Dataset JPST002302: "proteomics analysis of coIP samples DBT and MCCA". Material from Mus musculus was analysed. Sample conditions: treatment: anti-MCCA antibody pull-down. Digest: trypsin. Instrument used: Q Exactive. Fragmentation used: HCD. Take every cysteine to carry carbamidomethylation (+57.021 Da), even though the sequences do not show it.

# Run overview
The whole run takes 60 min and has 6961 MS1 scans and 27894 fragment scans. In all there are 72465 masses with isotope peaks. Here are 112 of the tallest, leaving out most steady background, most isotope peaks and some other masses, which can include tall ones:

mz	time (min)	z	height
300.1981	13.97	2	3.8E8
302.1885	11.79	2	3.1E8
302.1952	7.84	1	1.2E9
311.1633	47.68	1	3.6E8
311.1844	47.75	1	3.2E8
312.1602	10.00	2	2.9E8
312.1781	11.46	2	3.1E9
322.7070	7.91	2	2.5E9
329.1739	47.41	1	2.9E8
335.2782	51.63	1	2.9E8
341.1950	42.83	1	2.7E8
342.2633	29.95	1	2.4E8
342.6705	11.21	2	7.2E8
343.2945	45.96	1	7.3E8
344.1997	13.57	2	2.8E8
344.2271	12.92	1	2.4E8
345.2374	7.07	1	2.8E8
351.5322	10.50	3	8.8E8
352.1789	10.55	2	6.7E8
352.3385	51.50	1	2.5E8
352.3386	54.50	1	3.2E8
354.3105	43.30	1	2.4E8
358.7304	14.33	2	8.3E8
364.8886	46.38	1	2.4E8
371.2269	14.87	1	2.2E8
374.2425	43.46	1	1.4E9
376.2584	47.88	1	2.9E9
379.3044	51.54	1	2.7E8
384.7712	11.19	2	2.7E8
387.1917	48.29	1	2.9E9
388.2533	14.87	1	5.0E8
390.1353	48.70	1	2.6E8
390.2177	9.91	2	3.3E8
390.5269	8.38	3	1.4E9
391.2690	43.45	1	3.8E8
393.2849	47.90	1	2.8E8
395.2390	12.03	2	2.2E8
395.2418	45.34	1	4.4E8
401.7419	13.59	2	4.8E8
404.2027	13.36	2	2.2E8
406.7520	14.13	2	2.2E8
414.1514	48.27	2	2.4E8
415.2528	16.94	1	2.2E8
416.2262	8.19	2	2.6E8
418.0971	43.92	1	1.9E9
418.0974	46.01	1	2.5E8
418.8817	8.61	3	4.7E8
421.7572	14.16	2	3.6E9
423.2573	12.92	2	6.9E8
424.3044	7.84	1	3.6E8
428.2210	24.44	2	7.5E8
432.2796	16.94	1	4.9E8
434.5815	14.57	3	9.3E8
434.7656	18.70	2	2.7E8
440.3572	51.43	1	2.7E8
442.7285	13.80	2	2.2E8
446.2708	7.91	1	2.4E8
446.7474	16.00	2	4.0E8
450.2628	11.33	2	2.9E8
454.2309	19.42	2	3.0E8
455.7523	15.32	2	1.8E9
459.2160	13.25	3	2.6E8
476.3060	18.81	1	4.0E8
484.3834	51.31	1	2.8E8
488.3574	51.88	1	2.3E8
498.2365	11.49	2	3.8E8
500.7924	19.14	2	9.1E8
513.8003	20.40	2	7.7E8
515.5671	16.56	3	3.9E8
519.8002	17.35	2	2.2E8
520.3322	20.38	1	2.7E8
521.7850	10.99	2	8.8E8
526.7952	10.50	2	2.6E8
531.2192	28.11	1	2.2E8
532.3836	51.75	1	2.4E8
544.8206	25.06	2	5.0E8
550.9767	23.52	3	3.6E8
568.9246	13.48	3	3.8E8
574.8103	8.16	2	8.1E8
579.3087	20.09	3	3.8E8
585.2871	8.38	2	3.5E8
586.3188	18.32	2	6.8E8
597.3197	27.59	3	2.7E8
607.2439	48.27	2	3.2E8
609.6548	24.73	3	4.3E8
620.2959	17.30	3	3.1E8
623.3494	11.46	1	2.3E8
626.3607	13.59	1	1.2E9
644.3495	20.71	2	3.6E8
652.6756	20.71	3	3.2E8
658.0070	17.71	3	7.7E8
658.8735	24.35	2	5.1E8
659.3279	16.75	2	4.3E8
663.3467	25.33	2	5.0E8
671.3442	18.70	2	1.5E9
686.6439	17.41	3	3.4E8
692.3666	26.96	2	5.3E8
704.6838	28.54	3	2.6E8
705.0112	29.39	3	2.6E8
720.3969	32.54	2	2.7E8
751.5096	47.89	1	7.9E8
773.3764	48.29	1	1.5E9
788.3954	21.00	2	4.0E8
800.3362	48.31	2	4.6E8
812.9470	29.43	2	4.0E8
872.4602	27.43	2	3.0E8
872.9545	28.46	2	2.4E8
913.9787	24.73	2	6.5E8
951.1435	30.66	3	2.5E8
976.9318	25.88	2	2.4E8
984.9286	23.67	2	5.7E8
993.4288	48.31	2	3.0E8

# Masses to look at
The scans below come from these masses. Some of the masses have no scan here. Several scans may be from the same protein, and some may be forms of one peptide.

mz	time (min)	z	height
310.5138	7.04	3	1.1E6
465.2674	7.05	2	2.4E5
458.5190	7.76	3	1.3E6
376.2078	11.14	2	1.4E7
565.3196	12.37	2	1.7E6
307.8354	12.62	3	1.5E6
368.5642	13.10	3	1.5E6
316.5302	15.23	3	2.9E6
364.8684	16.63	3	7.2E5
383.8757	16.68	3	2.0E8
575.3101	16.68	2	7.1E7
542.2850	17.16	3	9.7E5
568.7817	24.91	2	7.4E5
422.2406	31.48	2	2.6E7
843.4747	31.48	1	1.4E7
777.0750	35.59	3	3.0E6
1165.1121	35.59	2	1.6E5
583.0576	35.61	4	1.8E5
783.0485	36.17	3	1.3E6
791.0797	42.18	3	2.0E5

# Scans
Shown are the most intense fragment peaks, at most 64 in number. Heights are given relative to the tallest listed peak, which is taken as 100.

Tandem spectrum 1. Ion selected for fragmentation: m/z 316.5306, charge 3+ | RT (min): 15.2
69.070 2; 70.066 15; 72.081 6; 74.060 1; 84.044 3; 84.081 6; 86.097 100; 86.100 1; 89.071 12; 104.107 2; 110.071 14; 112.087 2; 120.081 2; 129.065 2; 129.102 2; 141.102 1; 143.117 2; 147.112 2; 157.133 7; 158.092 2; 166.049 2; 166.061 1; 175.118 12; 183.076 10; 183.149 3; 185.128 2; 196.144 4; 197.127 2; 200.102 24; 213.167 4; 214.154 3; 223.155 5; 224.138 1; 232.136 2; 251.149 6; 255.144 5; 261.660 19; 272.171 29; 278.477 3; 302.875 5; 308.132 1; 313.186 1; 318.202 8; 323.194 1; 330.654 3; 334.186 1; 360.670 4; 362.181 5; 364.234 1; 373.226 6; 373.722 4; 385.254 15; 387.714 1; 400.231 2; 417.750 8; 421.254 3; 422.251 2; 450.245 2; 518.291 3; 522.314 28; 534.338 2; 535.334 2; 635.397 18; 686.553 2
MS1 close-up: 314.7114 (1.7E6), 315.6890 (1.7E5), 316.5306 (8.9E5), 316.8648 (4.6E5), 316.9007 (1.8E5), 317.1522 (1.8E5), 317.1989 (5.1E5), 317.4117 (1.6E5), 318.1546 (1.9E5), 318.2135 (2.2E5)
Ranked matches:
#1 LAQIHIPR [firm, 99%]
Source protein: Alpha-1-antitrypsin 1-5 (Serpina1e, Q00898)
Identified fragments:
69.070 2 = ?; 70.066 15 = immonium P; 72.081 6 = ?; 74.060 1 = ?; 84.044 3 = immonium Q-NH3; 84.081 6 = ?; 86.097 100 = immonium L/I; 86.100 1 = ?; 89.071 12 = ?; 104.107 2 = ?; 110.071 14 = immonium H; 112.087 2 = immonium R-NH3; 120.081 2 = ?; 129.065 2 = ?; 129.102 2 = ?; 141.102 1 = ?; 143.117 2 = ?; 147.112 2 = ?; 157.133 7 = a2; 158.092 2 = y1-NH3; 166.049 2 = ?; 166.061 1 = ?; 175.118 12 = y1; 183.076 10 = ?; 183.149 3 = ?; 185.128 2 = b2; 196.144 4 = ?; 197.127 2 = ?; 200.102 24 = int. AQ; 213.167 4 = ?; 214.154 3 = ?; 223.155 5 = int. IH-CO; 224.138 1 = ?; 232.136 2 = ?; 251.149 6 = int. IH; 255.144 5 = y2-NH3; 261.660 19 = y4^2; 272.171 29 = y2; 278.477 3 = ?; 302.875 5 = ?; 308.132 1 = ?; 313.186 1 = b3; 318.202 8 = y5^2; 323.194 1 = ?; 330.654 3 = ?; 334.186 1 = ?; 360.670 4 = ?; 362.181 5 = ?; 364.234 1 = int. IHI; 373.226 6 = ?; 373.722 4 = y6-NH3^2; 385.254 15 = y3; 387.714 1 = ?; 400.231 2 = ?; 417.750 8 = y7^2; 421.254 3 = ?; 422.251 2 = ?; 450.245 2 = int. AQIH; 518.291 3 = ?; 522.314 28 = y4; 534.338 2 = ?; 535.334 2 = ?; 635.397 18 = y5; 686.553 2 = ?

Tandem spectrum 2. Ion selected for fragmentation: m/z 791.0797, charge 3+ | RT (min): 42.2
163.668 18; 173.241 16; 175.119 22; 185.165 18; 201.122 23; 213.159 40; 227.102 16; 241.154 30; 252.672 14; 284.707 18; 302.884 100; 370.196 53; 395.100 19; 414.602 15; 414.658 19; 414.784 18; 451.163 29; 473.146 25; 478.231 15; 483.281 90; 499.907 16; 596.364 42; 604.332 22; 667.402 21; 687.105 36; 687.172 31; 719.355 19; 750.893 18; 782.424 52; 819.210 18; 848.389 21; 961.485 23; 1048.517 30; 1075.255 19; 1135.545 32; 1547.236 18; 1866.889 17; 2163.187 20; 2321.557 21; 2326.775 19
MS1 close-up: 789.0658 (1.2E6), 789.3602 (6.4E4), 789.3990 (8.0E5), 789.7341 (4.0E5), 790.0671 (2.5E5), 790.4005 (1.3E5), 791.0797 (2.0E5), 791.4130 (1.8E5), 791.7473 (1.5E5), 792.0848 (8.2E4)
Ranked matches:
#1 (+42.01)-VVELLADIVQNSSLEDSQIEK [good, 90%]
Source protein: Cytochrome b-c1 complex subunit 1, mitochondrial (Uqcrc1, Q9CZ13)
Identified fragments:
163.668 18 = ?; 173.241 16 = ?; 175.119 22 = ?; 185.165 18 = ?; 201.122 23 = int. SL; 213.159 40 = a2; 227.102 16 = ?; 241.154 30 = b2; 252.672 14 = ?; 284.707 18 = ?; 302.884 100 = ?; 370.196 53 = b3; 395.100 19 = ?; 414.602 15 = ?; 414.658 19 = ?; 414.784 18 = ?; 451.163 29 = ?; 473.146 25 = ?; 478.231 15 = ?; 483.281 90 = b4; 499.907 16 = ?; 596.364 42 = b5; 604.332 22 = y5; 667.402 21 = b6; 687.105 36 = ?; 687.172 31 = ?; 719.355 19 = y6; 750.893 18 = ?; 782.424 52 = b7; 819.210 18 = ?; 848.389 21 = y7; 961.485 23 = y8; 1048.517 30 = y9; 1075.255 19 = ?; 1135.545 32 = y10; 1547.236 18 = ?; 1866.889 17 = ?; 2163.187 20 = ?; 2321.557 21 = ?; 2326.775 19 = ?

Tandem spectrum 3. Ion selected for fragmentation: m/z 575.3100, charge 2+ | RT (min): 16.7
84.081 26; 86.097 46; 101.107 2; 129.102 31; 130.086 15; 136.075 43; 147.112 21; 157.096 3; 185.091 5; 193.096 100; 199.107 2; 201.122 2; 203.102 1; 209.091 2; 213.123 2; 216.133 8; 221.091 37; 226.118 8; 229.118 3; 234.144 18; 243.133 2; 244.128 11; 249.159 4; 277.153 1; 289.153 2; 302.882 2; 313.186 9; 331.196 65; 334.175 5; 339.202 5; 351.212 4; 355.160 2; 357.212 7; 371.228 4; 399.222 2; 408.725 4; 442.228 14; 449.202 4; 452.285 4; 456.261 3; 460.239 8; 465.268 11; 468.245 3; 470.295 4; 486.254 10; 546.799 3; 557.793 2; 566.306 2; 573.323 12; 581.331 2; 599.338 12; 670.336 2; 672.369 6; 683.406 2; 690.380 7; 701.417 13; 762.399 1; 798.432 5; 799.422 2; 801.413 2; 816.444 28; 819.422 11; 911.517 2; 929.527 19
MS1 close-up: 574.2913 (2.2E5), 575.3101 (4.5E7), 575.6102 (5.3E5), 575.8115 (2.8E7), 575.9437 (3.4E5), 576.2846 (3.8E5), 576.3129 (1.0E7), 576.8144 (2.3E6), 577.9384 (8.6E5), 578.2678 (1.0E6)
Ranked matches:
#1 GYLDKLEPSK [firm, 99%]
Source protein: ATP synthase F(1) complex subunit alpha, mitochondrial (Atp5f1a, Q03265)
Identified fragments:
84.081 26 = immonium K-NH3; 86.097 46 = immonium L/I; 101.107 2 = immonium K; 129.102 31 = y1-H2O; 130.086 15 = y1-NH3; 136.075 43 = immonium Y; 147.112 21 = y1; 157.096 3 = int. PS-CO; 185.091 5 = int. PS; 193.096 100 = a2; 199.107 2 = ?; 201.122 2 = int. LD-CO; 203.102 1 = ?; 209.091 2 = ?; 213.123 2 = ?; 216.133 8 = y2-H2O; 221.091 37 = b2; 226.118 8 = ?; 229.118 3 = int. LD; 234.144 18 = y2; 243.133 2 = int. LE; 244.128 11 = int. DK; 249.159 4 = int. YL-CO; 277.153 1 = int. YL; 289.153 2 = b5^2; 302.882 2 = ?; 313.186 9 = y3-H2O; 331.196 65 = y3; 334.175 5 = b3; 339.202 5 = ?; 351.212 4 = y6^2; 355.160 2 = ?; 357.212 7 = int. LDK; 371.228 4 = int. KLE; 399.222 2 = ?; 408.725 4 = y7^2; 442.228 14 = y4-H2O; 449.202 4 = b4; 452.285 4 = ?; 456.261 3 = y8-H2O^2; 460.239 8 = y4; 465.268 11 = y8^2; 468.245 3 = ?; 470.295 4 = int. LDKL; 486.254 10 = int. DKLE; 546.799 3 = y9^2; 557.793 2 = ?; 566.306 2 = precursor-H2O^2; 573.323 12 = y5; 581.331 2 = ?; 599.338 12 = ?; 670.336 2 = ?; 672.369 6 = b6-H2O; 683.406 2 = y6-H2O; 690.380 7 = b6; 701.417 13 = y6; 762.399 1 = ?; 798.432 5 = y7-H2O; 799.422 2 = y7-NH3; 801.413 2 = b7-H2O; 816.444 28 = y7; 819.422 11 = b7; 911.517 2 = y8-H2O; 929.527 19 = y8

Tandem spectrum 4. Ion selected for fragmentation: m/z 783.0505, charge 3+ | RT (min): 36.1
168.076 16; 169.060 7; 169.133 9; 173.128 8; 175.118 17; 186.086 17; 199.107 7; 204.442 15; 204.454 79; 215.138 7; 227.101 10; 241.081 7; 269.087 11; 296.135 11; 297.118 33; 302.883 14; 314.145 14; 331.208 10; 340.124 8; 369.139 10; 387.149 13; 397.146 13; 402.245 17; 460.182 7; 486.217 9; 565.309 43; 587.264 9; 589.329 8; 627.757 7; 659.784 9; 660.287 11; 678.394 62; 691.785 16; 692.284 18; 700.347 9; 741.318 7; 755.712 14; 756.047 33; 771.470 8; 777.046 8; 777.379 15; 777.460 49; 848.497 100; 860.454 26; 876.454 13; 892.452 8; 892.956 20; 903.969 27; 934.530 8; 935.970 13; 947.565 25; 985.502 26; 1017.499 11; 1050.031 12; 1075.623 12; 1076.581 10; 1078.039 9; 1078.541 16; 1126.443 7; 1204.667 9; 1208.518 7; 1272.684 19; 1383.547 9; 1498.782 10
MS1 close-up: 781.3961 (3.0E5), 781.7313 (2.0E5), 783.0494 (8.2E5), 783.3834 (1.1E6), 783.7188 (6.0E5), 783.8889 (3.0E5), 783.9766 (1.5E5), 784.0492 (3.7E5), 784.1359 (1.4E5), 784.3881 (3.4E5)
Ranked matches:
#1 QGQYSPM(+15.99)AIEEQVAVIYAGVR plus a sodium ion in place of a proton (+21.982 Da), site not determined [fair, 80%]
#2 QGQYSP(+15.99)MAIEEQVAVIYAGVR + a sodium ion in place of a proton (+21.982 Da) (site open) [speculative, 10%]
Source protein: ATP synthase F(1) complex subunit alpha, mitochondrial (Atp5f1a, Q03265)
Identified fragments for the first candidate:
168.076 16 = b2-H2O; 169.060 7 = b2-NH3; 169.133 9 = ?; 173.128 8 = ?; 175.118 17 = y1; 186.086 17 = b2; 199.107 7 = ?; 204.442 15 = ?; 204.454 79 = ?; 215.138 7 = ?; 227.101 10 = ?; 241.081 7 = ?; 269.087 11 = ?; 296.135 11 = b3-H2O; 297.118 33 = b3-NH3; 302.883 14 = ?; 314.145 14 = b3; 331.208 10 = y3; 340.124 8 = ?; 369.139 10 = ?; 387.149 13 = ?; 397.146 13 = ?; 402.245 17 = y4; 460.182 7 = b4-NH3; 486.217 9 = ?; 565.309 43 = y5; 587.264 9 = ?; 589.329 8 = ?; 627.757 7 = ?; 659.784 9 = ?; 660.287 11 = ?; 678.394 62 = y6; 691.785 16 = ?; 692.284 18 = ?; 700.347 9 = ?; 741.318 7 = ?; 755.712 14 = ?; 756.047 33 = ?; 771.470 8 = ?; 777.046 8 = precursor-H2O^3; 777.379 15 = precursor-NH3^3; 777.460 49 = y7; 848.497 100 = y8; 860.454 26 = y16-CH4SO^2; 876.454 13 = ?; 892.452 8 = y16^2; 892.956 20 = ?; 903.969 27 = y17-CH4SO^2; 934.530 8 = ?; 935.970 13 = y17^2; 947.565 25 = y9; 985.502 26 = y18-CH4SO^2; 1017.499 11 = y18^2; 1050.031 12 = ?; 1075.623 12 = y10; 1076.581 10 = ?; 1078.039 9 = ?; 1078.541 16 = ?; 1126.443 7 = b10-NH3; 1204.667 9 = y11; 1208.518 7 = b11-CH4SO; 1272.684 19 = ?; 1383.547 9 = b12-NH3; 1498.782 10 = ?

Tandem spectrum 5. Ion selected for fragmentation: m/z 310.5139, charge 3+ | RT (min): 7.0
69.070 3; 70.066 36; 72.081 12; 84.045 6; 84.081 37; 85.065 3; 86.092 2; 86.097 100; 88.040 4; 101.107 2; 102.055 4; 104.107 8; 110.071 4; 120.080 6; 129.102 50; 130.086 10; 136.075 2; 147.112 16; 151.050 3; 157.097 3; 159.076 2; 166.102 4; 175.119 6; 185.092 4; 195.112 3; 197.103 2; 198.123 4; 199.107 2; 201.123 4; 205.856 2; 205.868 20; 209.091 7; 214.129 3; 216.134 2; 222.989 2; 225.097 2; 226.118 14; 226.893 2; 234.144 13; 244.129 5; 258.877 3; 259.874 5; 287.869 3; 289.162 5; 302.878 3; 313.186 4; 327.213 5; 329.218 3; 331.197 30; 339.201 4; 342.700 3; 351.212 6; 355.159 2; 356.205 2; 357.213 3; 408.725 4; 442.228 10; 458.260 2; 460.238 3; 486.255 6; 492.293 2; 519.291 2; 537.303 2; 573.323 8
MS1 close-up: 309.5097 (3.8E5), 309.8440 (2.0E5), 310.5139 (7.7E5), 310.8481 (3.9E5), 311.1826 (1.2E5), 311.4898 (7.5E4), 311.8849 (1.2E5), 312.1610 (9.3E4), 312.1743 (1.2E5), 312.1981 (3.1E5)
Relative to scan 3, the neutral mass is about 220.09 Da lighter. The peaks in common include scan 3's y1, y2, y3, y4, y5, y6^2 and y7^2.
Ranked matches:
#1 LDKLEPSK [firm, 99%]
Source protein: ATP synthase F(1) complex subunit alpha, mitochondrial (Atp5f1a, Q03265)
Identified fragments:
69.070 3 = ?; 70.066 36 = immonium P; 72.081 12 = ?; 84.045 6 = immonium E-H2O; 84.081 37 = immonium K-NH3; 85.065 3 = ?; 86.092 2 = ?; 86.097 100 = immonium L/I; 88.040 4 = immonium D; 101.107 2 = immonium K; 102.055 4 = immonium E; 104.107 8 = ?; 110.071 4 = ?; 120.080 6 = ?; 129.102 50 = y1-H2O; 130.086 10 = y1-NH3; 136.075 2 = ?; 147.112 16 = y1; 151.050 3 = ?; 157.097 3 = y3-H2O^2; 159.076 2 = ?; 166.102 4 = y3^2; 175.119 6 = ?; 185.092 4 = int. PS; 195.112 3 = ?; 197.103 2 = ?; 198.123 4 = ?; 199.107 2 = ?; 201.123 4 = a2; 205.856 2 = ?; 205.868 20 = ?; 209.091 7 = ?; 214.129 3 = ?; 216.134 2 = y2-H2O; 222.989 2 = ?; 225.097 2 = ?; 226.118 14 = ?; 226.893 2 = ?; 234.144 13 = y2; 244.129 5 = int. DK; 258.877 3 = ?; 259.874 5 = ?; 287.869 3 = ?; 289.162 5 = ?; 302.878 3 = ?; 313.186 4 = y3-H2O; 327.213 5 = ?; 329.218 3 = a3; 331.197 30 = y3; 339.201 4 = b3-H2O; 342.700 3 = y6-NH3^2; 351.212 6 = y6^2; 355.159 2 = ?; 356.205 2 = ?; 357.213 3 = b3; 408.725 4 = y7^2; 442.228 10 = y4-H2O; 458.260 2 = ?; 460.238 3 = y4; 486.255 6 = int. DKLE; 492.293 2 = ?; 519.291 2 = ?; 537.303 2 = ?; 573.323 8 = y5

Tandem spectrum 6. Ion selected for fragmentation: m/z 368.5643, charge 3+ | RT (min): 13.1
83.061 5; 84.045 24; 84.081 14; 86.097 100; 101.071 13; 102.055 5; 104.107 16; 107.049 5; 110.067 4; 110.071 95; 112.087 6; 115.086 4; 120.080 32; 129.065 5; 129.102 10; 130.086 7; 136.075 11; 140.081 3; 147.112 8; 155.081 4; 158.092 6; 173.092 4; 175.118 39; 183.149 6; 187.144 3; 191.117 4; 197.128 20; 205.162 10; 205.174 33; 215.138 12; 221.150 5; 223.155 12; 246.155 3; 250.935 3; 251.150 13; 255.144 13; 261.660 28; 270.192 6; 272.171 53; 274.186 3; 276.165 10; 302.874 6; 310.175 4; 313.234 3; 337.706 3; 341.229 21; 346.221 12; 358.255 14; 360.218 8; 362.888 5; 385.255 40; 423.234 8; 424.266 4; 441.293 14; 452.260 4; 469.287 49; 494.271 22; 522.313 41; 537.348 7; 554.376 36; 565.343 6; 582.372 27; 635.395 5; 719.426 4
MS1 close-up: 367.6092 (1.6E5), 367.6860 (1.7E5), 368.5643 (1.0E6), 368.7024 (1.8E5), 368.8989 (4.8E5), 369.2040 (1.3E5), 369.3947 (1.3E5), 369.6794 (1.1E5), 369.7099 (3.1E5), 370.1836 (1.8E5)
Relative to scan 1, this peptide measures about 156.10 Da heavier. The peaks in common include that scan's y1, y2, y3, y4, y4^2 and y5. Shifted by that mass: that scan's b2 to 341.229 (b3 here), b3 to 469.287 (b4 here).
Ranked matches:
#1 RLAQIHIPR [firm, 99%]
Source protein: Alpha-1-antitrypsin 1-5 (Serpina1e, Q00898)
Identified fragments:
83.061 5 = ?; 84.045 24 = immonium Q-NH3; 84.081 14 = ?; 86.097 100 = immonium L/I; 101.071 13 = immonium Q; 102.055 5 = ?; 104.107 16 = ?; 107.049 5 = ?; 110.067 4 = ?; 110.071 95 = immonium H; 112.087 6 = immonium R-NH3; 115.086 4 = ?; 120.080 32 = ?; 129.065 5 = ?; 129.102 10 = ?; 130.086 7 = ?; 136.075 11 = ?; 140.081 3 = ?; 147.112 8 = ?; 155.081 4 = ?; 158.092 6 = y1-NH3; 173.092 4 = ?; 175.118 39 = y1; 183.149 6 = ?; 187.144 3 = ?; 191.117 4 = ?; 197.128 20 = ?; 205.162 10 = ?; 205.174 33 = ?; 215.138 12 = ?; 221.150 5 = ?; 223.155 12 = int. IH-CO; 246.155 3 = ?; 250.935 3 = ?; 251.150 13 = int. IH; 255.144 13 = y2-NH3; 261.660 28 = y4^2; 270.192 6 = b2; 272.171 53 = y2; 274.186 3 = ?; 276.165 10 = ?; 302.874 6 = ?; 310.175 4 = ?; 313.234 3 = a3; 337.706 3 = ?; 341.229 21 = b3; 346.221 12 = ?; 358.255 14 = ?; 360.218 8 = b6^2; 362.888 5 = precursor-NH3^3; 385.255 40 = y3; 423.234 8 = ?; 424.266 4 = ?; 441.293 14 = a4; 452.260 4 = b4-NH3; 469.287 49 = b4; 494.271 22 = ?; 522.313 41 = y4; 537.348 7 = ?; 554.376 36 = a5; 565.343 6 = b5-NH3; 582.372 27 = b5; 635.395 5 = y5; 719.426 4 = b6

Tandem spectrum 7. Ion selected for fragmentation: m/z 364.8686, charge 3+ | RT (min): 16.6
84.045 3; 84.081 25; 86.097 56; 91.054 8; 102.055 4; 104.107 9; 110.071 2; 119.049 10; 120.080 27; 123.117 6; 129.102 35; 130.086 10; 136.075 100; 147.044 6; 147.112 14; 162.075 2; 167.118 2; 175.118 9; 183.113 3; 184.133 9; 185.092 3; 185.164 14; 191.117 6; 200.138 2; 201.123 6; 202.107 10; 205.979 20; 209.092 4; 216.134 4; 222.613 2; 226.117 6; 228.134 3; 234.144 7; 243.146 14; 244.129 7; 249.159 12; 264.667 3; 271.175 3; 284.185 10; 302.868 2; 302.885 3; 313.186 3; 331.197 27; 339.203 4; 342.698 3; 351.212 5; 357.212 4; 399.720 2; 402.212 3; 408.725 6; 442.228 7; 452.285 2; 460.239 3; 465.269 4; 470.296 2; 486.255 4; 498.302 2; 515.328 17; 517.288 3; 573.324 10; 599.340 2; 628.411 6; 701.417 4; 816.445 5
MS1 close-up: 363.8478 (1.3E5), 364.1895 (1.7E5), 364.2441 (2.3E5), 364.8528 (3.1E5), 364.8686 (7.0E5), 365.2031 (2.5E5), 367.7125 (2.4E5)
Against scan 3, the neutral mass is about 57.02 Da lighter. Shared peaks include scan 3's y3, y4, y5, y6, y6^2, y7, y7^2 and y8^2.
Ranked matches:
#1 YLDKLEPSK [firm, 99%]
Source protein: ATP synthase F(1) complex subunit alpha, mitochondrial (Atp5f1a, Q03265)
Identified fragments:
84.045 3 = immonium E-H2O; 84.081 25 = immonium K-NH3; 86.097 56 = immonium L/I; 91.054 8 = ?; 102.055 4 = immonium E; 104.107 9 = ?; 110.071 2 = ?; 119.049 10 = ?; 120.080 27 = ?; 123.117 6 = ?; 129.102 35 = y1-H2O; 130.086 10 = y1-NH3; 136.075 100 = immonium Y; 147.044 6 = ?; 147.112 14 = y1; 162.075 2 = ?; 167.118 2 = ?; 175.118 9 = ?; 183.113 3 = ?; 184.133 9 = ?; 185.092 3 = int. PS; 185.164 14 = ?; 191.117 6 = ?; 200.138 2 = ?; 201.123 6 = ?; 202.107 10 = ?; 205.979 20 = ?; 209.092 4 = ?; 216.134 4 = y2-H2O; 222.613 2 = ?; 226.117 6 = ?; 228.134 3 = ?; 234.144 7 = y2; 243.146 14 = ?; 244.129 7 = int. DK; 249.159 12 = a2; 264.667 3 = ?; 271.175 3 = ?; 284.185 10 = ?; 302.868 2 = ?; 302.885 3 = ?; 313.186 3 = y3-H2O; 331.197 27 = y3; 339.203 4 = ?; 342.698 3 = y6-NH3^2; 351.212 5 = y6^2; 357.212 4 = int. LDK; 399.720 2 = y7-H2O^2; 402.212 3 = ?; 408.725 6 = y7^2; 442.228 7 = y4-H2O; 452.285 2 = ?; 460.239 3 = y4; 465.269 4 = y8^2; 470.296 2 = int. LDKL; 486.255 4 = int. DKLE; 498.302 2 = ?; 515.328 17 = ?; 517.288 3 = ?; 573.324 10 = y5; 599.340 2 = ?; 628.411 6 = ?; 701.417 4 = y6; 816.445 5 = y7

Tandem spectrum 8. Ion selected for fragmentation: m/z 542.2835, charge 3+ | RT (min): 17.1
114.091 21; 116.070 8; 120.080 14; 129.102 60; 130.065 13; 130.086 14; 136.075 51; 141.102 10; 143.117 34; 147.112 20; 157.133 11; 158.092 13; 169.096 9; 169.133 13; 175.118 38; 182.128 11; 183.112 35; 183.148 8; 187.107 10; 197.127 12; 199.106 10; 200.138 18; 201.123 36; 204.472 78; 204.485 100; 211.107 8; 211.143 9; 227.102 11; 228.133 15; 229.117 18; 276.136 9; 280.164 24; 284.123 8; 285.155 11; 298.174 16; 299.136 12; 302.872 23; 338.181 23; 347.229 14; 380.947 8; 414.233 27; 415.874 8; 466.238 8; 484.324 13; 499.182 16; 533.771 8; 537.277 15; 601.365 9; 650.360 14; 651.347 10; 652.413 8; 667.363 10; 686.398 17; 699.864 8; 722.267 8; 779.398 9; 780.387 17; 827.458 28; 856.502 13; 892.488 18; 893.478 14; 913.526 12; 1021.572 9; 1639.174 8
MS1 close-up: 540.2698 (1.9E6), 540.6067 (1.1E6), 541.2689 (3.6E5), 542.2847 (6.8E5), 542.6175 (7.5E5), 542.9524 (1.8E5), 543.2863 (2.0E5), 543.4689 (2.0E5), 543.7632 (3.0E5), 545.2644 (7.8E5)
Ranked matches:
#1 Q(+0.98)VAGTM(+15.99)KLELAQYR [fair, 65%]
Source protein: ATP synthase F(1) complex subunit alpha, mitochondrial (Atp5f1a, Q03265), if the peptide is right
Identified fragments:
114.091 21 = ?; 116.070 8 = ?; 120.080 14 = ?; 129.102 60 = ?; 130.065 13 = ?; 130.086 14 = ?; 136.075 51 = immonium Y; 141.102 10 = ?; 143.117 34 = ?; 147.112 20 = ?; 157.133 11 = ?; 158.092 13 = y1-NH3; 169.096 9 = ?; 169.133 13 = ?; 175.118 38 = y1; 182.128 11 = ?; 183.112 35 = ?; 183.148 8 = ?; 187.107 10 = ?; 197.127 12 = ?; 199.106 10 = ?; 200.138 18 = ?; 201.123 36 = a2; 204.472 78 = ?; 204.485 100 = ?; 211.107 8 = b2-H2O; 211.143 9 = ?; 227.102 11 = ?; 228.133 15 = int. VAG; 229.117 18 = b2; 276.136 9 = ?; 280.164 24 = ?; 284.123 8 = ?; 285.155 11 = ?; 298.174 16 = ?; 299.136 12 = ?; 302.872 23 = ?; 338.181 23 = y2; 347.229 14 = ?; 380.947 8 = ?; 414.233 27 = ?; 415.874 8 = ?; 466.238 8 = y3; 484.324 13 = ?; 499.182 16 = ?; 533.771 8 = ?; 537.277 15 = y4; 601.365 9 = ?; 650.360 14 = y5; 651.347 10 = ?; 652.413 8 = ?; 667.363 10 = ?; 686.398 17 = ?; 699.864 8 = ?; 722.267 8 = ?; 779.398 9 = y6; 780.387 17 = ?; 827.458 28 = ?; 856.502 13 = ?; 892.488 18 = y7; 893.478 14 = ?; 913.526 12 = ?; 1021.572 9 = ?; 1639.174 8 = ?

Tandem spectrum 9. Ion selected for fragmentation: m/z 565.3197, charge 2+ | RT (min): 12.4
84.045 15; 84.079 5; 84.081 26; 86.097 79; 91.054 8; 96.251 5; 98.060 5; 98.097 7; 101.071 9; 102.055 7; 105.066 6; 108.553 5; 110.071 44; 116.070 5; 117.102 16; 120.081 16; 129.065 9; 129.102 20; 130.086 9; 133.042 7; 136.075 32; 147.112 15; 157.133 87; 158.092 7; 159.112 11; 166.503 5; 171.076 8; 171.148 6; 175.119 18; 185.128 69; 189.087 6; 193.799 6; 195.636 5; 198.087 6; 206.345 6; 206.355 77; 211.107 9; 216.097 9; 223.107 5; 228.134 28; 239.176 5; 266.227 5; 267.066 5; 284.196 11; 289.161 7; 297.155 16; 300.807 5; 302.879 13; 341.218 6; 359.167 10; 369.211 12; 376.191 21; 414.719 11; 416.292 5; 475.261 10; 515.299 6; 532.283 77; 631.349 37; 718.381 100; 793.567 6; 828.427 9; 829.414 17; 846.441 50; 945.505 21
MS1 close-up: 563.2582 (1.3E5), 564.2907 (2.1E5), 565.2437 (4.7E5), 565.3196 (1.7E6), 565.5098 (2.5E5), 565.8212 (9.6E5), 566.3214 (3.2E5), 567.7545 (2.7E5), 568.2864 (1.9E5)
Ranked matches:
#1 AIVQSVGVSGGR [firm, 99%]
Source protein: Apoptosis-inducing factor 1, mitochondrial (Aifm1, Q9Z0X1)
Identified fragments:
84.045 15 = immonium Q-NH3; 84.079 5 = ?; 84.081 26 = ?; 86.097 79 = immonium L/I; 91.054 8 = ?; 96.251 5 = ?; 98.060 5 = ?; 98.097 7 = ?; 101.071 9 = immonium Q; 102.055 7 = ?; 105.066 6 = ?; 108.553 5 = ?; 110.071 44 = ?; 116.070 5 = ?; 117.102 16 = ?; 120.081 16 = ?; 129.065 9 = ?; 129.102 20 = ?; 130.086 9 = ?; 133.042 7 = ?; 136.075 32 = ?; 147.112 15 = ?; 157.133 87 = a2; 158.092 7 = y1-NH3; 159.112 11 = ?; 166.503 5 = ?; 171.076 8 = ?; 171.148 6 = ?; 175.119 18 = y1; 185.128 69 = b2; 189.087 6 = ?; 193.799 6 = ?; 195.636 5 = ?; 198.087 6 = int. QS-H2O; 206.345 6 = ?; 206.355 77 = ?; 211.107 9 = ?; 216.097 9 = int. QS; 223.107 5 = ?; 228.134 28 = int. VQ; 239.176 5 = ?; 266.227 5 = ?; 267.066 5 = ?; 284.196 11 = b3; 289.161 7 = y3; 297.155 16 = ?; 300.807 5 = ?; 302.879 13 = ?; 341.218 6 = int. IVQ; 359.167 10 = y4-NH3; 369.211 12 = ?; 376.191 21 = y4; 414.719 11 = y9-H2O^2; 416.292 5 = ?; 475.261 10 = y5; 515.299 6 = ?; 532.283 77 = y6; 631.349 37 = y7; 718.381 100 = y8; 793.567 6 = ?; 828.427 9 = y9-H2O; 829.414 17 = y9-NH3; 846.441 50 = y9; 945.505 21 = y10

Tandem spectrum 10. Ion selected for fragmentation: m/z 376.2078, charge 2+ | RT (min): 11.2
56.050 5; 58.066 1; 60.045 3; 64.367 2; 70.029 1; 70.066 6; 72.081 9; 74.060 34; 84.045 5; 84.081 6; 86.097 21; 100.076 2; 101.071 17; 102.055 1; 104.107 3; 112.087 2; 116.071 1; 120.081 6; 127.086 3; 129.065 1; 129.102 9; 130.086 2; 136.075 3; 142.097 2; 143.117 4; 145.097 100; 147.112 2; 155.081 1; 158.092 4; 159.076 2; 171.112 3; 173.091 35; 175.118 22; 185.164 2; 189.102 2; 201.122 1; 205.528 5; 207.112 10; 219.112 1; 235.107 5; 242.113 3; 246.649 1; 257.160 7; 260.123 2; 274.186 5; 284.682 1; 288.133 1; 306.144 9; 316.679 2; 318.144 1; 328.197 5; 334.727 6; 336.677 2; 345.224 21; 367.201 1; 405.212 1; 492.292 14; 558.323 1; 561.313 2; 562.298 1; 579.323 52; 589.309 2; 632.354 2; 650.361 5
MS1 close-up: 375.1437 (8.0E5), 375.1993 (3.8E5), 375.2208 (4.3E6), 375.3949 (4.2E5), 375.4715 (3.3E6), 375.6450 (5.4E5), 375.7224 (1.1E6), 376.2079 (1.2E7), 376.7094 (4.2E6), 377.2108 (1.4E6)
Ranked matches:
#1 TASFAVR [firm, 99%]
Source protein: Sorting and assembly machinery component 50 homolog (Samm50, Q8BGH2)
Identified fragments:
56.050 5 = ?; 58.066 1 = ?; 60.045 3 = immonium S; 64.367 2 = ?; 70.029 1 = ?; 70.066 6 = ?; 72.081 9 = immonium V; 74.060 34 = a1; 84.045 5 = ?; 84.081 6 = ?; 86.097 21 = ?; 100.076 2 = ?; 101.071 17 = ?; 102.055 1 = ?; 104.107 3 = ?; 112.087 2 = immonium R-NH3; 116.071 1 = ?; 120.081 6 = immonium F; 127.086 3 = ?; 129.065 1 = ?; 129.102 9 = ?; 130.086 2 = ?; 136.075 3 = ?; 142.097 2 = ?; 143.117 4 = int. AV-CO; 145.097 100 = a2; 147.112 2 = ?; 155.081 1 = b2-H2O; 158.092 4 = y1-NH3; 159.076 2 = int. AS; 171.112 3 = int. AV; 173.091 35 = b2; 175.118 22 = y1; 185.164 2 = ?; 189.102 2 = ?; 201.122 1 = ?; 205.528 5 = ?; 207.112 10 = int. SF-CO; 219.112 1 = int. FA; 235.107 5 = int. SF; 242.113 3 = b3-H2O; 246.649 1 = y4^2; 257.160 7 = y2-NH3; 260.123 2 = b3; 274.186 5 = y2; 284.682 1 = ?; 288.133 1 = int. ASF-H2O; 306.144 9 = int. ASF; 316.679 2 = y6-H2O^2; 318.144 1 = ?; 328.197 5 = y3-NH3; 334.727 6 = ?; 336.677 2 = ?; 345.224 21 = y3; 367.201 1 = precursor-H2O^2; 405.212 1 = int. SFAV; 492.292 14 = y4; 558.323 1 = ?; 561.313 2 = y5-H2O; 562.298 1 = y5-NH3; 579.323 52 = y5; 589.309 2 = ?; 632.354 2 = y6-H2O; 650.361 5 = y6

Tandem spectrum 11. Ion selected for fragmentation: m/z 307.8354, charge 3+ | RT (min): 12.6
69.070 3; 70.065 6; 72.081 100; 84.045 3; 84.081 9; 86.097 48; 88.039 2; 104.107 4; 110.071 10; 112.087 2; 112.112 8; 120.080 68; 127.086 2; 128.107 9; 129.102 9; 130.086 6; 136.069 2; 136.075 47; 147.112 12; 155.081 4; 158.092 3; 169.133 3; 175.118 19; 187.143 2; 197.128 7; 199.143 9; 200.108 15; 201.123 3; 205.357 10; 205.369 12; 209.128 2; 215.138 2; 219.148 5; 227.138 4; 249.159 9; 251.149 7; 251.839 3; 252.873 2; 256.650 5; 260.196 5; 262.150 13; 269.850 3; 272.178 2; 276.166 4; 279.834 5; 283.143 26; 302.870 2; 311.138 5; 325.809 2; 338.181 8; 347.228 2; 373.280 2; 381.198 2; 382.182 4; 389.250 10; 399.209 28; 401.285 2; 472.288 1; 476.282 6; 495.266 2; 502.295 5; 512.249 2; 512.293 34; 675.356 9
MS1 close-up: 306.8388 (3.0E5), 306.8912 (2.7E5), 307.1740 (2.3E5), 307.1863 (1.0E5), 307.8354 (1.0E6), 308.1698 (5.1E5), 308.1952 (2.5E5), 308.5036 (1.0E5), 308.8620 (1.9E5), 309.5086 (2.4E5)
Ranked matches:
#1 VFYLHSR [firm, 99%]
Source protein: ATP synthase F(1) complex subunit alpha, mitochondrial (Atp5f1a, Q03265)
Identified fragments:
69.070 3 = ?; 70.065 6 = ?; 72.081 100 = immonium V; 84.045 3 = ?; 84.081 9 = ?; 86.097 48 = immonium L/I; 88.039 2 = ?; 104.107 4 = ?; 110.071 10 = immonium H; 112.087 2 = immonium R-NH3; 112.112 8 = ?; 120.080 68 = immonium F; 127.086 2 = ?; 128.107 9 = ?; 129.102 9 = ?; 130.086 6 = ?; 136.069 2 = ?; 136.075 47 = immonium Y; 147.112 12 = ?; 155.081 4 = ?; 158.092 3 = y1-NH3; 169.133 3 = ?; 175.118 19 = y1; 187.143 2 = ?; 197.128 7 = ?; 199.143 9 = ?; 200.108 15 = y3^2; 201.123 3 = ?; 205.357 10 = ?; 205.369 12 = ?; 209.128 2 = ?; 215.138 2 = ?; 219.148 5 = a2; 227.138 4 = ?; 249.159 9 = ?; 251.149 7 = int. LH; 251.839 3 = ?; 252.873 2 = ?; 256.650 5 = y4^2; 260.196 5 = ?; 262.150 13 = y2; 269.850 3 = ?; 272.178 2 = ?; 276.166 4 = ?; 279.834 5 = ?; 283.143 26 = int. FY-CO; 302.870 2 = ?; 311.138 5 = int. FY; 325.809 2 = ?; 338.181 8 = y5^2; 347.228 2 = ?; 373.280 2 = ?; 381.198 2 = y3-H2O; 382.182 4 = y3-NH3; 389.250 10 = ?; 399.209 28 = y3; 401.285 2 = ?; 472.288 1 = ?; 476.282 6 = ?; 495.266 2 = y4-NH3; 502.295 5 = ?; 512.249 2 = ?; 512.293 34 = y4; 675.356 9 = y5

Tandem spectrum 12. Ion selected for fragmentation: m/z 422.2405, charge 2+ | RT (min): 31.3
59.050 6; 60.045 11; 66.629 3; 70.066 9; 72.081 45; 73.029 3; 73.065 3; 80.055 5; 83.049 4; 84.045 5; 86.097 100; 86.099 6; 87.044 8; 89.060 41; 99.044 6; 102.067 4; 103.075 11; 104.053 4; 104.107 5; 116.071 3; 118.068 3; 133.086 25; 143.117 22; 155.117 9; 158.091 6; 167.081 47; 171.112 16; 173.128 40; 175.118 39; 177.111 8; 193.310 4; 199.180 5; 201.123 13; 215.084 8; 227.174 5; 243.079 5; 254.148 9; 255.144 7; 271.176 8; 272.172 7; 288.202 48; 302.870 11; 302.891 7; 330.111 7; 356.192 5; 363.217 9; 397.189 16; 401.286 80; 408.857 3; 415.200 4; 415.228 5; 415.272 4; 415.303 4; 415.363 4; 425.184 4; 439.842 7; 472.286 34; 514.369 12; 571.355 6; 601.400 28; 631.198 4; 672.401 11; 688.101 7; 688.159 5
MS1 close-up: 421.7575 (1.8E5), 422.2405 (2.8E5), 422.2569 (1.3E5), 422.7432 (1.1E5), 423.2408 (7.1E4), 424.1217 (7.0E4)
Ranked matches:
#1 (-17.03)-QMSLLLR [firm, 99%]
Source protein: ATP synthase F(1) complex subunit alpha, mitochondrial (Atp5f1a, Q03265)
Identified fragments:
59.050 6 = ?; 60.045 11 = immonium S; 66.629 3 = ?; 70.066 9 = ?; 72.081 45 = ?; 73.029 3 = ?; 73.065 3 = ?; 80.055 5 = ?; 83.049 4 = ?; 84.045 5 = a1; 86.097 100 = immonium L/I; 86.099 6 = ?; 87.044 8 = ?; 89.060 41 = ?; 99.044 6 = ?; 102.067 4 = ?; 103.075 11 = ?; 104.053 4 = immonium M; 104.107 5 = ?; 116.071 3 = ?; 118.068 3 = ?; 133.086 25 = ?; 143.117 22 = ?; 155.117 9 = ?; 158.091 6 = y1-NH3; 167.081 47 = ?; 171.112 16 = ?; 173.128 40 = ?; 175.118 39 = y1; 177.111 8 = ?; 193.310 4 = ?; 199.180 5 = ?; 201.123 13 = ?; 215.084 8 = a2; 227.174 5 = ?; 243.079 5 = b2; 254.148 9 = ?; 255.144 7 = ?; 271.176 8 = y2-NH3; 272.172 7 = ?; 288.202 48 = y2; 302.870 11 = ?; 302.891 7 = ?; 330.111 7 = b3; 356.192 5 = ?; 363.217 9 = ?; 397.189 16 = ?; 401.286 80 = y3; 408.857 3 = ?; 415.200 4 = ?; 415.228 5 = ?; 415.272 4 = ?; 415.303 4 = ?; 415.363 4 = ?; 425.184 4 = b4-H2O; 439.842 7 = ?; 472.286 34 = ?; 514.369 12 = y4; 571.355 6 = ?; 601.400 28 = y5; 631.198 4 = ?; 672.401 11 = ?; 688.101 7 = ?; 688.159 5 = ?

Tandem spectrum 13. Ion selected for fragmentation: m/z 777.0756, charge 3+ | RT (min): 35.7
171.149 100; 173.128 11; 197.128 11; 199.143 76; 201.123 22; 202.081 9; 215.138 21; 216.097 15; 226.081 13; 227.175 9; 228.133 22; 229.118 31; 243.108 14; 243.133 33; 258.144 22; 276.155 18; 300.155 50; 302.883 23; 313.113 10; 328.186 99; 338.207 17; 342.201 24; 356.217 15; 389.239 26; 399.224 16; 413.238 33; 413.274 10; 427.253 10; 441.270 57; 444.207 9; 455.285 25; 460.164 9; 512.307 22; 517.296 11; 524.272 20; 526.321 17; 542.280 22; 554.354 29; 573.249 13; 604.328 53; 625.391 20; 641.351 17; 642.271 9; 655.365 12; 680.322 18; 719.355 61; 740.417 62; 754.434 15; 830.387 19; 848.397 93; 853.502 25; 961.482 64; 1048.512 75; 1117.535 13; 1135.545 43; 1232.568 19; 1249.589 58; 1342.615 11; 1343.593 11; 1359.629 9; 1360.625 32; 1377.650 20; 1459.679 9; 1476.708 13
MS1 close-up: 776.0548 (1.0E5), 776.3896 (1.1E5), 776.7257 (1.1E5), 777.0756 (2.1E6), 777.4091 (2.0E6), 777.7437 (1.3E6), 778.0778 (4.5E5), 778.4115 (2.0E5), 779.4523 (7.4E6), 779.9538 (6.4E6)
Relative to scan 2, the neutral mass is about 42.01 Da lighter. Shared peaks include scan 2's y5, y6, y7, y8, y9 and y10. Shifted by that mass: scan 2's b2 to 199.143, b3 to 328.186, b4 to 441.270, b5 to 554.354, b6 to 625.391.
Ranked matches:
#1 VVELLADIVQNSSLEDSQIEK [firm, 99%]
Source protein: Cytochrome b-c1 complex subunit 1, mitochondrial (Uqcrc1, Q9CZ13)
Identified fragments:
171.149 100 = a2; 173.128 11 = int. SL-CO; 197.128 11 = ?; 199.143 76 = b2; 201.123 22 = int. SL; 202.081 9 = int. NS; 215.138 21 = int. EL-CO; 216.097 15 = int. SQ; 226.081 13 = ?; 227.175 9 = int. LL; 228.133 22 = int. VQ; 229.118 31 = int. VE; 243.108 14 = int. QN; 243.133 33 = int. EL; 258.144 22 = y2-H2O; 276.155 18 = y2; 300.155 50 = int. LAD; 302.883 23 = ?; 313.113 10 = ?; 328.186 99 = b3; 338.207 17 = int. ELL-H2O; 342.201 24 = int. VEL; 356.217 15 = int. ELL; 389.239 26 = y3; 399.224 16 = int. ADIV; 413.238 33 = int. LLAD; 413.274 10 = a4; 427.253 10 = int. ELLA; 441.270 57 = b4; 444.207 9 = int. DSQI; 455.285 25 = int. VELL; 460.164 9 = int. EDSQ; 512.307 22 = ?; 517.296 11 = y4; 524.272 20 = ?; 526.321 17 = ?; 542.280 22 = ?; 554.354 29 = b5; 573.249 13 = ?; 604.328 53 = y5; 625.391 20 = b6; 641.351 17 = ?; 642.271 9 = ?; 655.365 12 = ?; 680.322 18 = y12-H2O^2; 719.355 61 = y6; 740.417 62 = b7; 754.434 15 = ?; 830.387 19 = y7-H2O; 848.397 93 = y7; 853.502 25 = b8; 961.482 64 = y8; 1048.512 75 = y9; 1117.535 13 = y10-H2O; 1135.545 43 = y10; 1232.568 19 = y11-NH3; 1249.589 58 = y11; 1342.615 11 = ?; 1343.593 11 = ?; 1359.629 9 = y12-H2O; 1360.625 32 = y12-NH3; 1377.650 20 = y12; 1459.679 9 = y13-NH3; 1476.708 13 = y13

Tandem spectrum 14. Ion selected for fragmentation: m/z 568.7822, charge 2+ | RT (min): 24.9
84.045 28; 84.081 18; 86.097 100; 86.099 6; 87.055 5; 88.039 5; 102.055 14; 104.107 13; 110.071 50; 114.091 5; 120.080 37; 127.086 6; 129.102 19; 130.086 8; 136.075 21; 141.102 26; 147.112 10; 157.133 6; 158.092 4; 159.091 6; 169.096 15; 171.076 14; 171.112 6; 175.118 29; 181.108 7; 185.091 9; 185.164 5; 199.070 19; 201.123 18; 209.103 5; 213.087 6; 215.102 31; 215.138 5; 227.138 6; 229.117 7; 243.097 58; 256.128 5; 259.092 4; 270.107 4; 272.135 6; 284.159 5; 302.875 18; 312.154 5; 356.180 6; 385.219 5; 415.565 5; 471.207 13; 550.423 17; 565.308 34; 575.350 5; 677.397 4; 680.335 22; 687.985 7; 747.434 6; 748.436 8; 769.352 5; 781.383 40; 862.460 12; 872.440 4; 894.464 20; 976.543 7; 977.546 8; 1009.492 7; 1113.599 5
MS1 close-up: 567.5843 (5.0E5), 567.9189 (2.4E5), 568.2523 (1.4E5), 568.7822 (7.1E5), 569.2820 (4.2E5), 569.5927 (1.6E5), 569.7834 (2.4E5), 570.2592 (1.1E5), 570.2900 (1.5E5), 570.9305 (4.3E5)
Ranked matches:
#1 (+26.02)-TDLTDYLNR [fair, 80%]
Source protein: Cytochrome b-c1 complex subunit 1, mitochondrial (Uqcrc1, Q9CZ13), if the peptide is right
Identified fragments:
84.045 28 = ?; 84.081 18 = ?; 86.097 100 = immonium L/I; 86.099 6 = ?; 87.055 5 = immonium N; 88.039 5 = immonium D; 102.055 14 = ?; 104.107 13 = ?; 110.071 50 = ?; 114.091 5 = ?; 120.080 37 = ?; 127.086 6 = ?; 129.102 19 = ?; 130.086 8 = ?; 136.075 21 = immonium Y; 141.102 26 = ?; 147.112 10 = ?; 157.133 6 = ?; 158.092 4 = y1-NH3; 159.091 6 = ?; 169.096 15 = ?; 171.076 14 = ?; 171.112 6 = ?; 175.118 29 = y1; 181.108 7 = ?; 185.091 9 = ?; 185.164 5 = ?; 199.070 19 = ?; 201.123 18 = int. DL-CO; 209.103 5 = ?; 213.087 6 = ?; 215.102 31 = a2; 215.138 5 = int. LT; 227.138 6 = ?; 229.117 7 = int. DL; 243.097 58 = b2; 256.128 5 = ?; 259.092 4 = ?; 270.107 4 = ?; 272.135 6 = y2-NH3; 284.159 5 = ?; 302.875 18 = ?; 312.154 5 = ?; 356.180 6 = b3; 385.219 5 = y3-NH3; 415.565 5 = ?; 471.207 13 = ?; 550.423 17 = ?; 565.308 34 = y4; 575.350 5 = ?; 677.397 4 = ?; 680.335 22 = y5; 687.985 7 = ?; 747.434 6 = ?; 748.436 8 = ?; 769.352 5 = ?; 781.383 40 = y6; 862.460 12 = ?; 872.440 4 = ?; 894.464 20 = y7; 976.543 7 = ?; 977.546 8 = ?; 1009.492 7 = y8; 1113.599 5 = ?

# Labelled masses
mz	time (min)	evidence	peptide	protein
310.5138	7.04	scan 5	LDKLEPSK	Atp5f1a
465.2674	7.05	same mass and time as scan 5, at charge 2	LDKLEPSK	Atp5f1a
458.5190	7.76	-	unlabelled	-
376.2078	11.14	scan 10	TASFAVR	Samm50
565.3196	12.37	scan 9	AIVQSVGVSGGR	Aifm1
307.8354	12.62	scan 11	VFYLHSR	Atp5f1a
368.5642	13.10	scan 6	RLAQIHIPR	Serpina1e
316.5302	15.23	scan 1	LAQIHIPR	Serpina1e
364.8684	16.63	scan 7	YLDKLEPSK	Atp5f1a
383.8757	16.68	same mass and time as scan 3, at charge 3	GYLDKLEPSK	Atp5f1a
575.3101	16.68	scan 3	GYLDKLEPSK	Atp5f1a
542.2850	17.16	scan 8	Q(+0.98)VAGTM(+15.99)KLELAQYR (uncertain)	Atp5f1a, if the peptide is right
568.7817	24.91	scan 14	(+26.02)-TDLTDYLNR (uncertain)	Uqcrc1, if the peptide is right
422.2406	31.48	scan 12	(-17.03)-QMSLLLR	Atp5f1a
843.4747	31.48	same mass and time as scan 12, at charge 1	(-17.03)-QMSLLLR	Atp5f1a
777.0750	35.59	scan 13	VVELLADIVQNSSLEDSQIEK	Uqcrc1
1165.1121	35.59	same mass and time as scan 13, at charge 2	VVELLADIVQNSSLEDSQIEK	Uqcrc1
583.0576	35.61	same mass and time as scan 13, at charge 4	VVELLADIVQNSSLEDSQIEK	Uqcrc1
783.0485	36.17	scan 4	QGQYSPM(+15.99)AIEEQVAVIYAGVR, carrying a sodium ion in place of a proton (+21.982 Da) at an undetermined site (site uncertain)	Atp5f1a
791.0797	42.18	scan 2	(+42.01)-VVELLADIVQNSSLEDSQIEK	Uqcrc1

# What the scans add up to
- Scans 1 and 6: 2 peptides of Alpha-1-antitrypsin 1-5 (Serpina1e, Q00898). These scans cover residues 300-308 of its 413 residues.
- Scans 3, 4, 5, 7, 11 and 12: 6 peptides of ATP synthase F(1) complex subunit alpha, mitochondrial (Atp5f1a, Q03265). These scans cover residues 323-329, 341-347 and 473-503 of its 553 residues. Scan 8 may belong here too.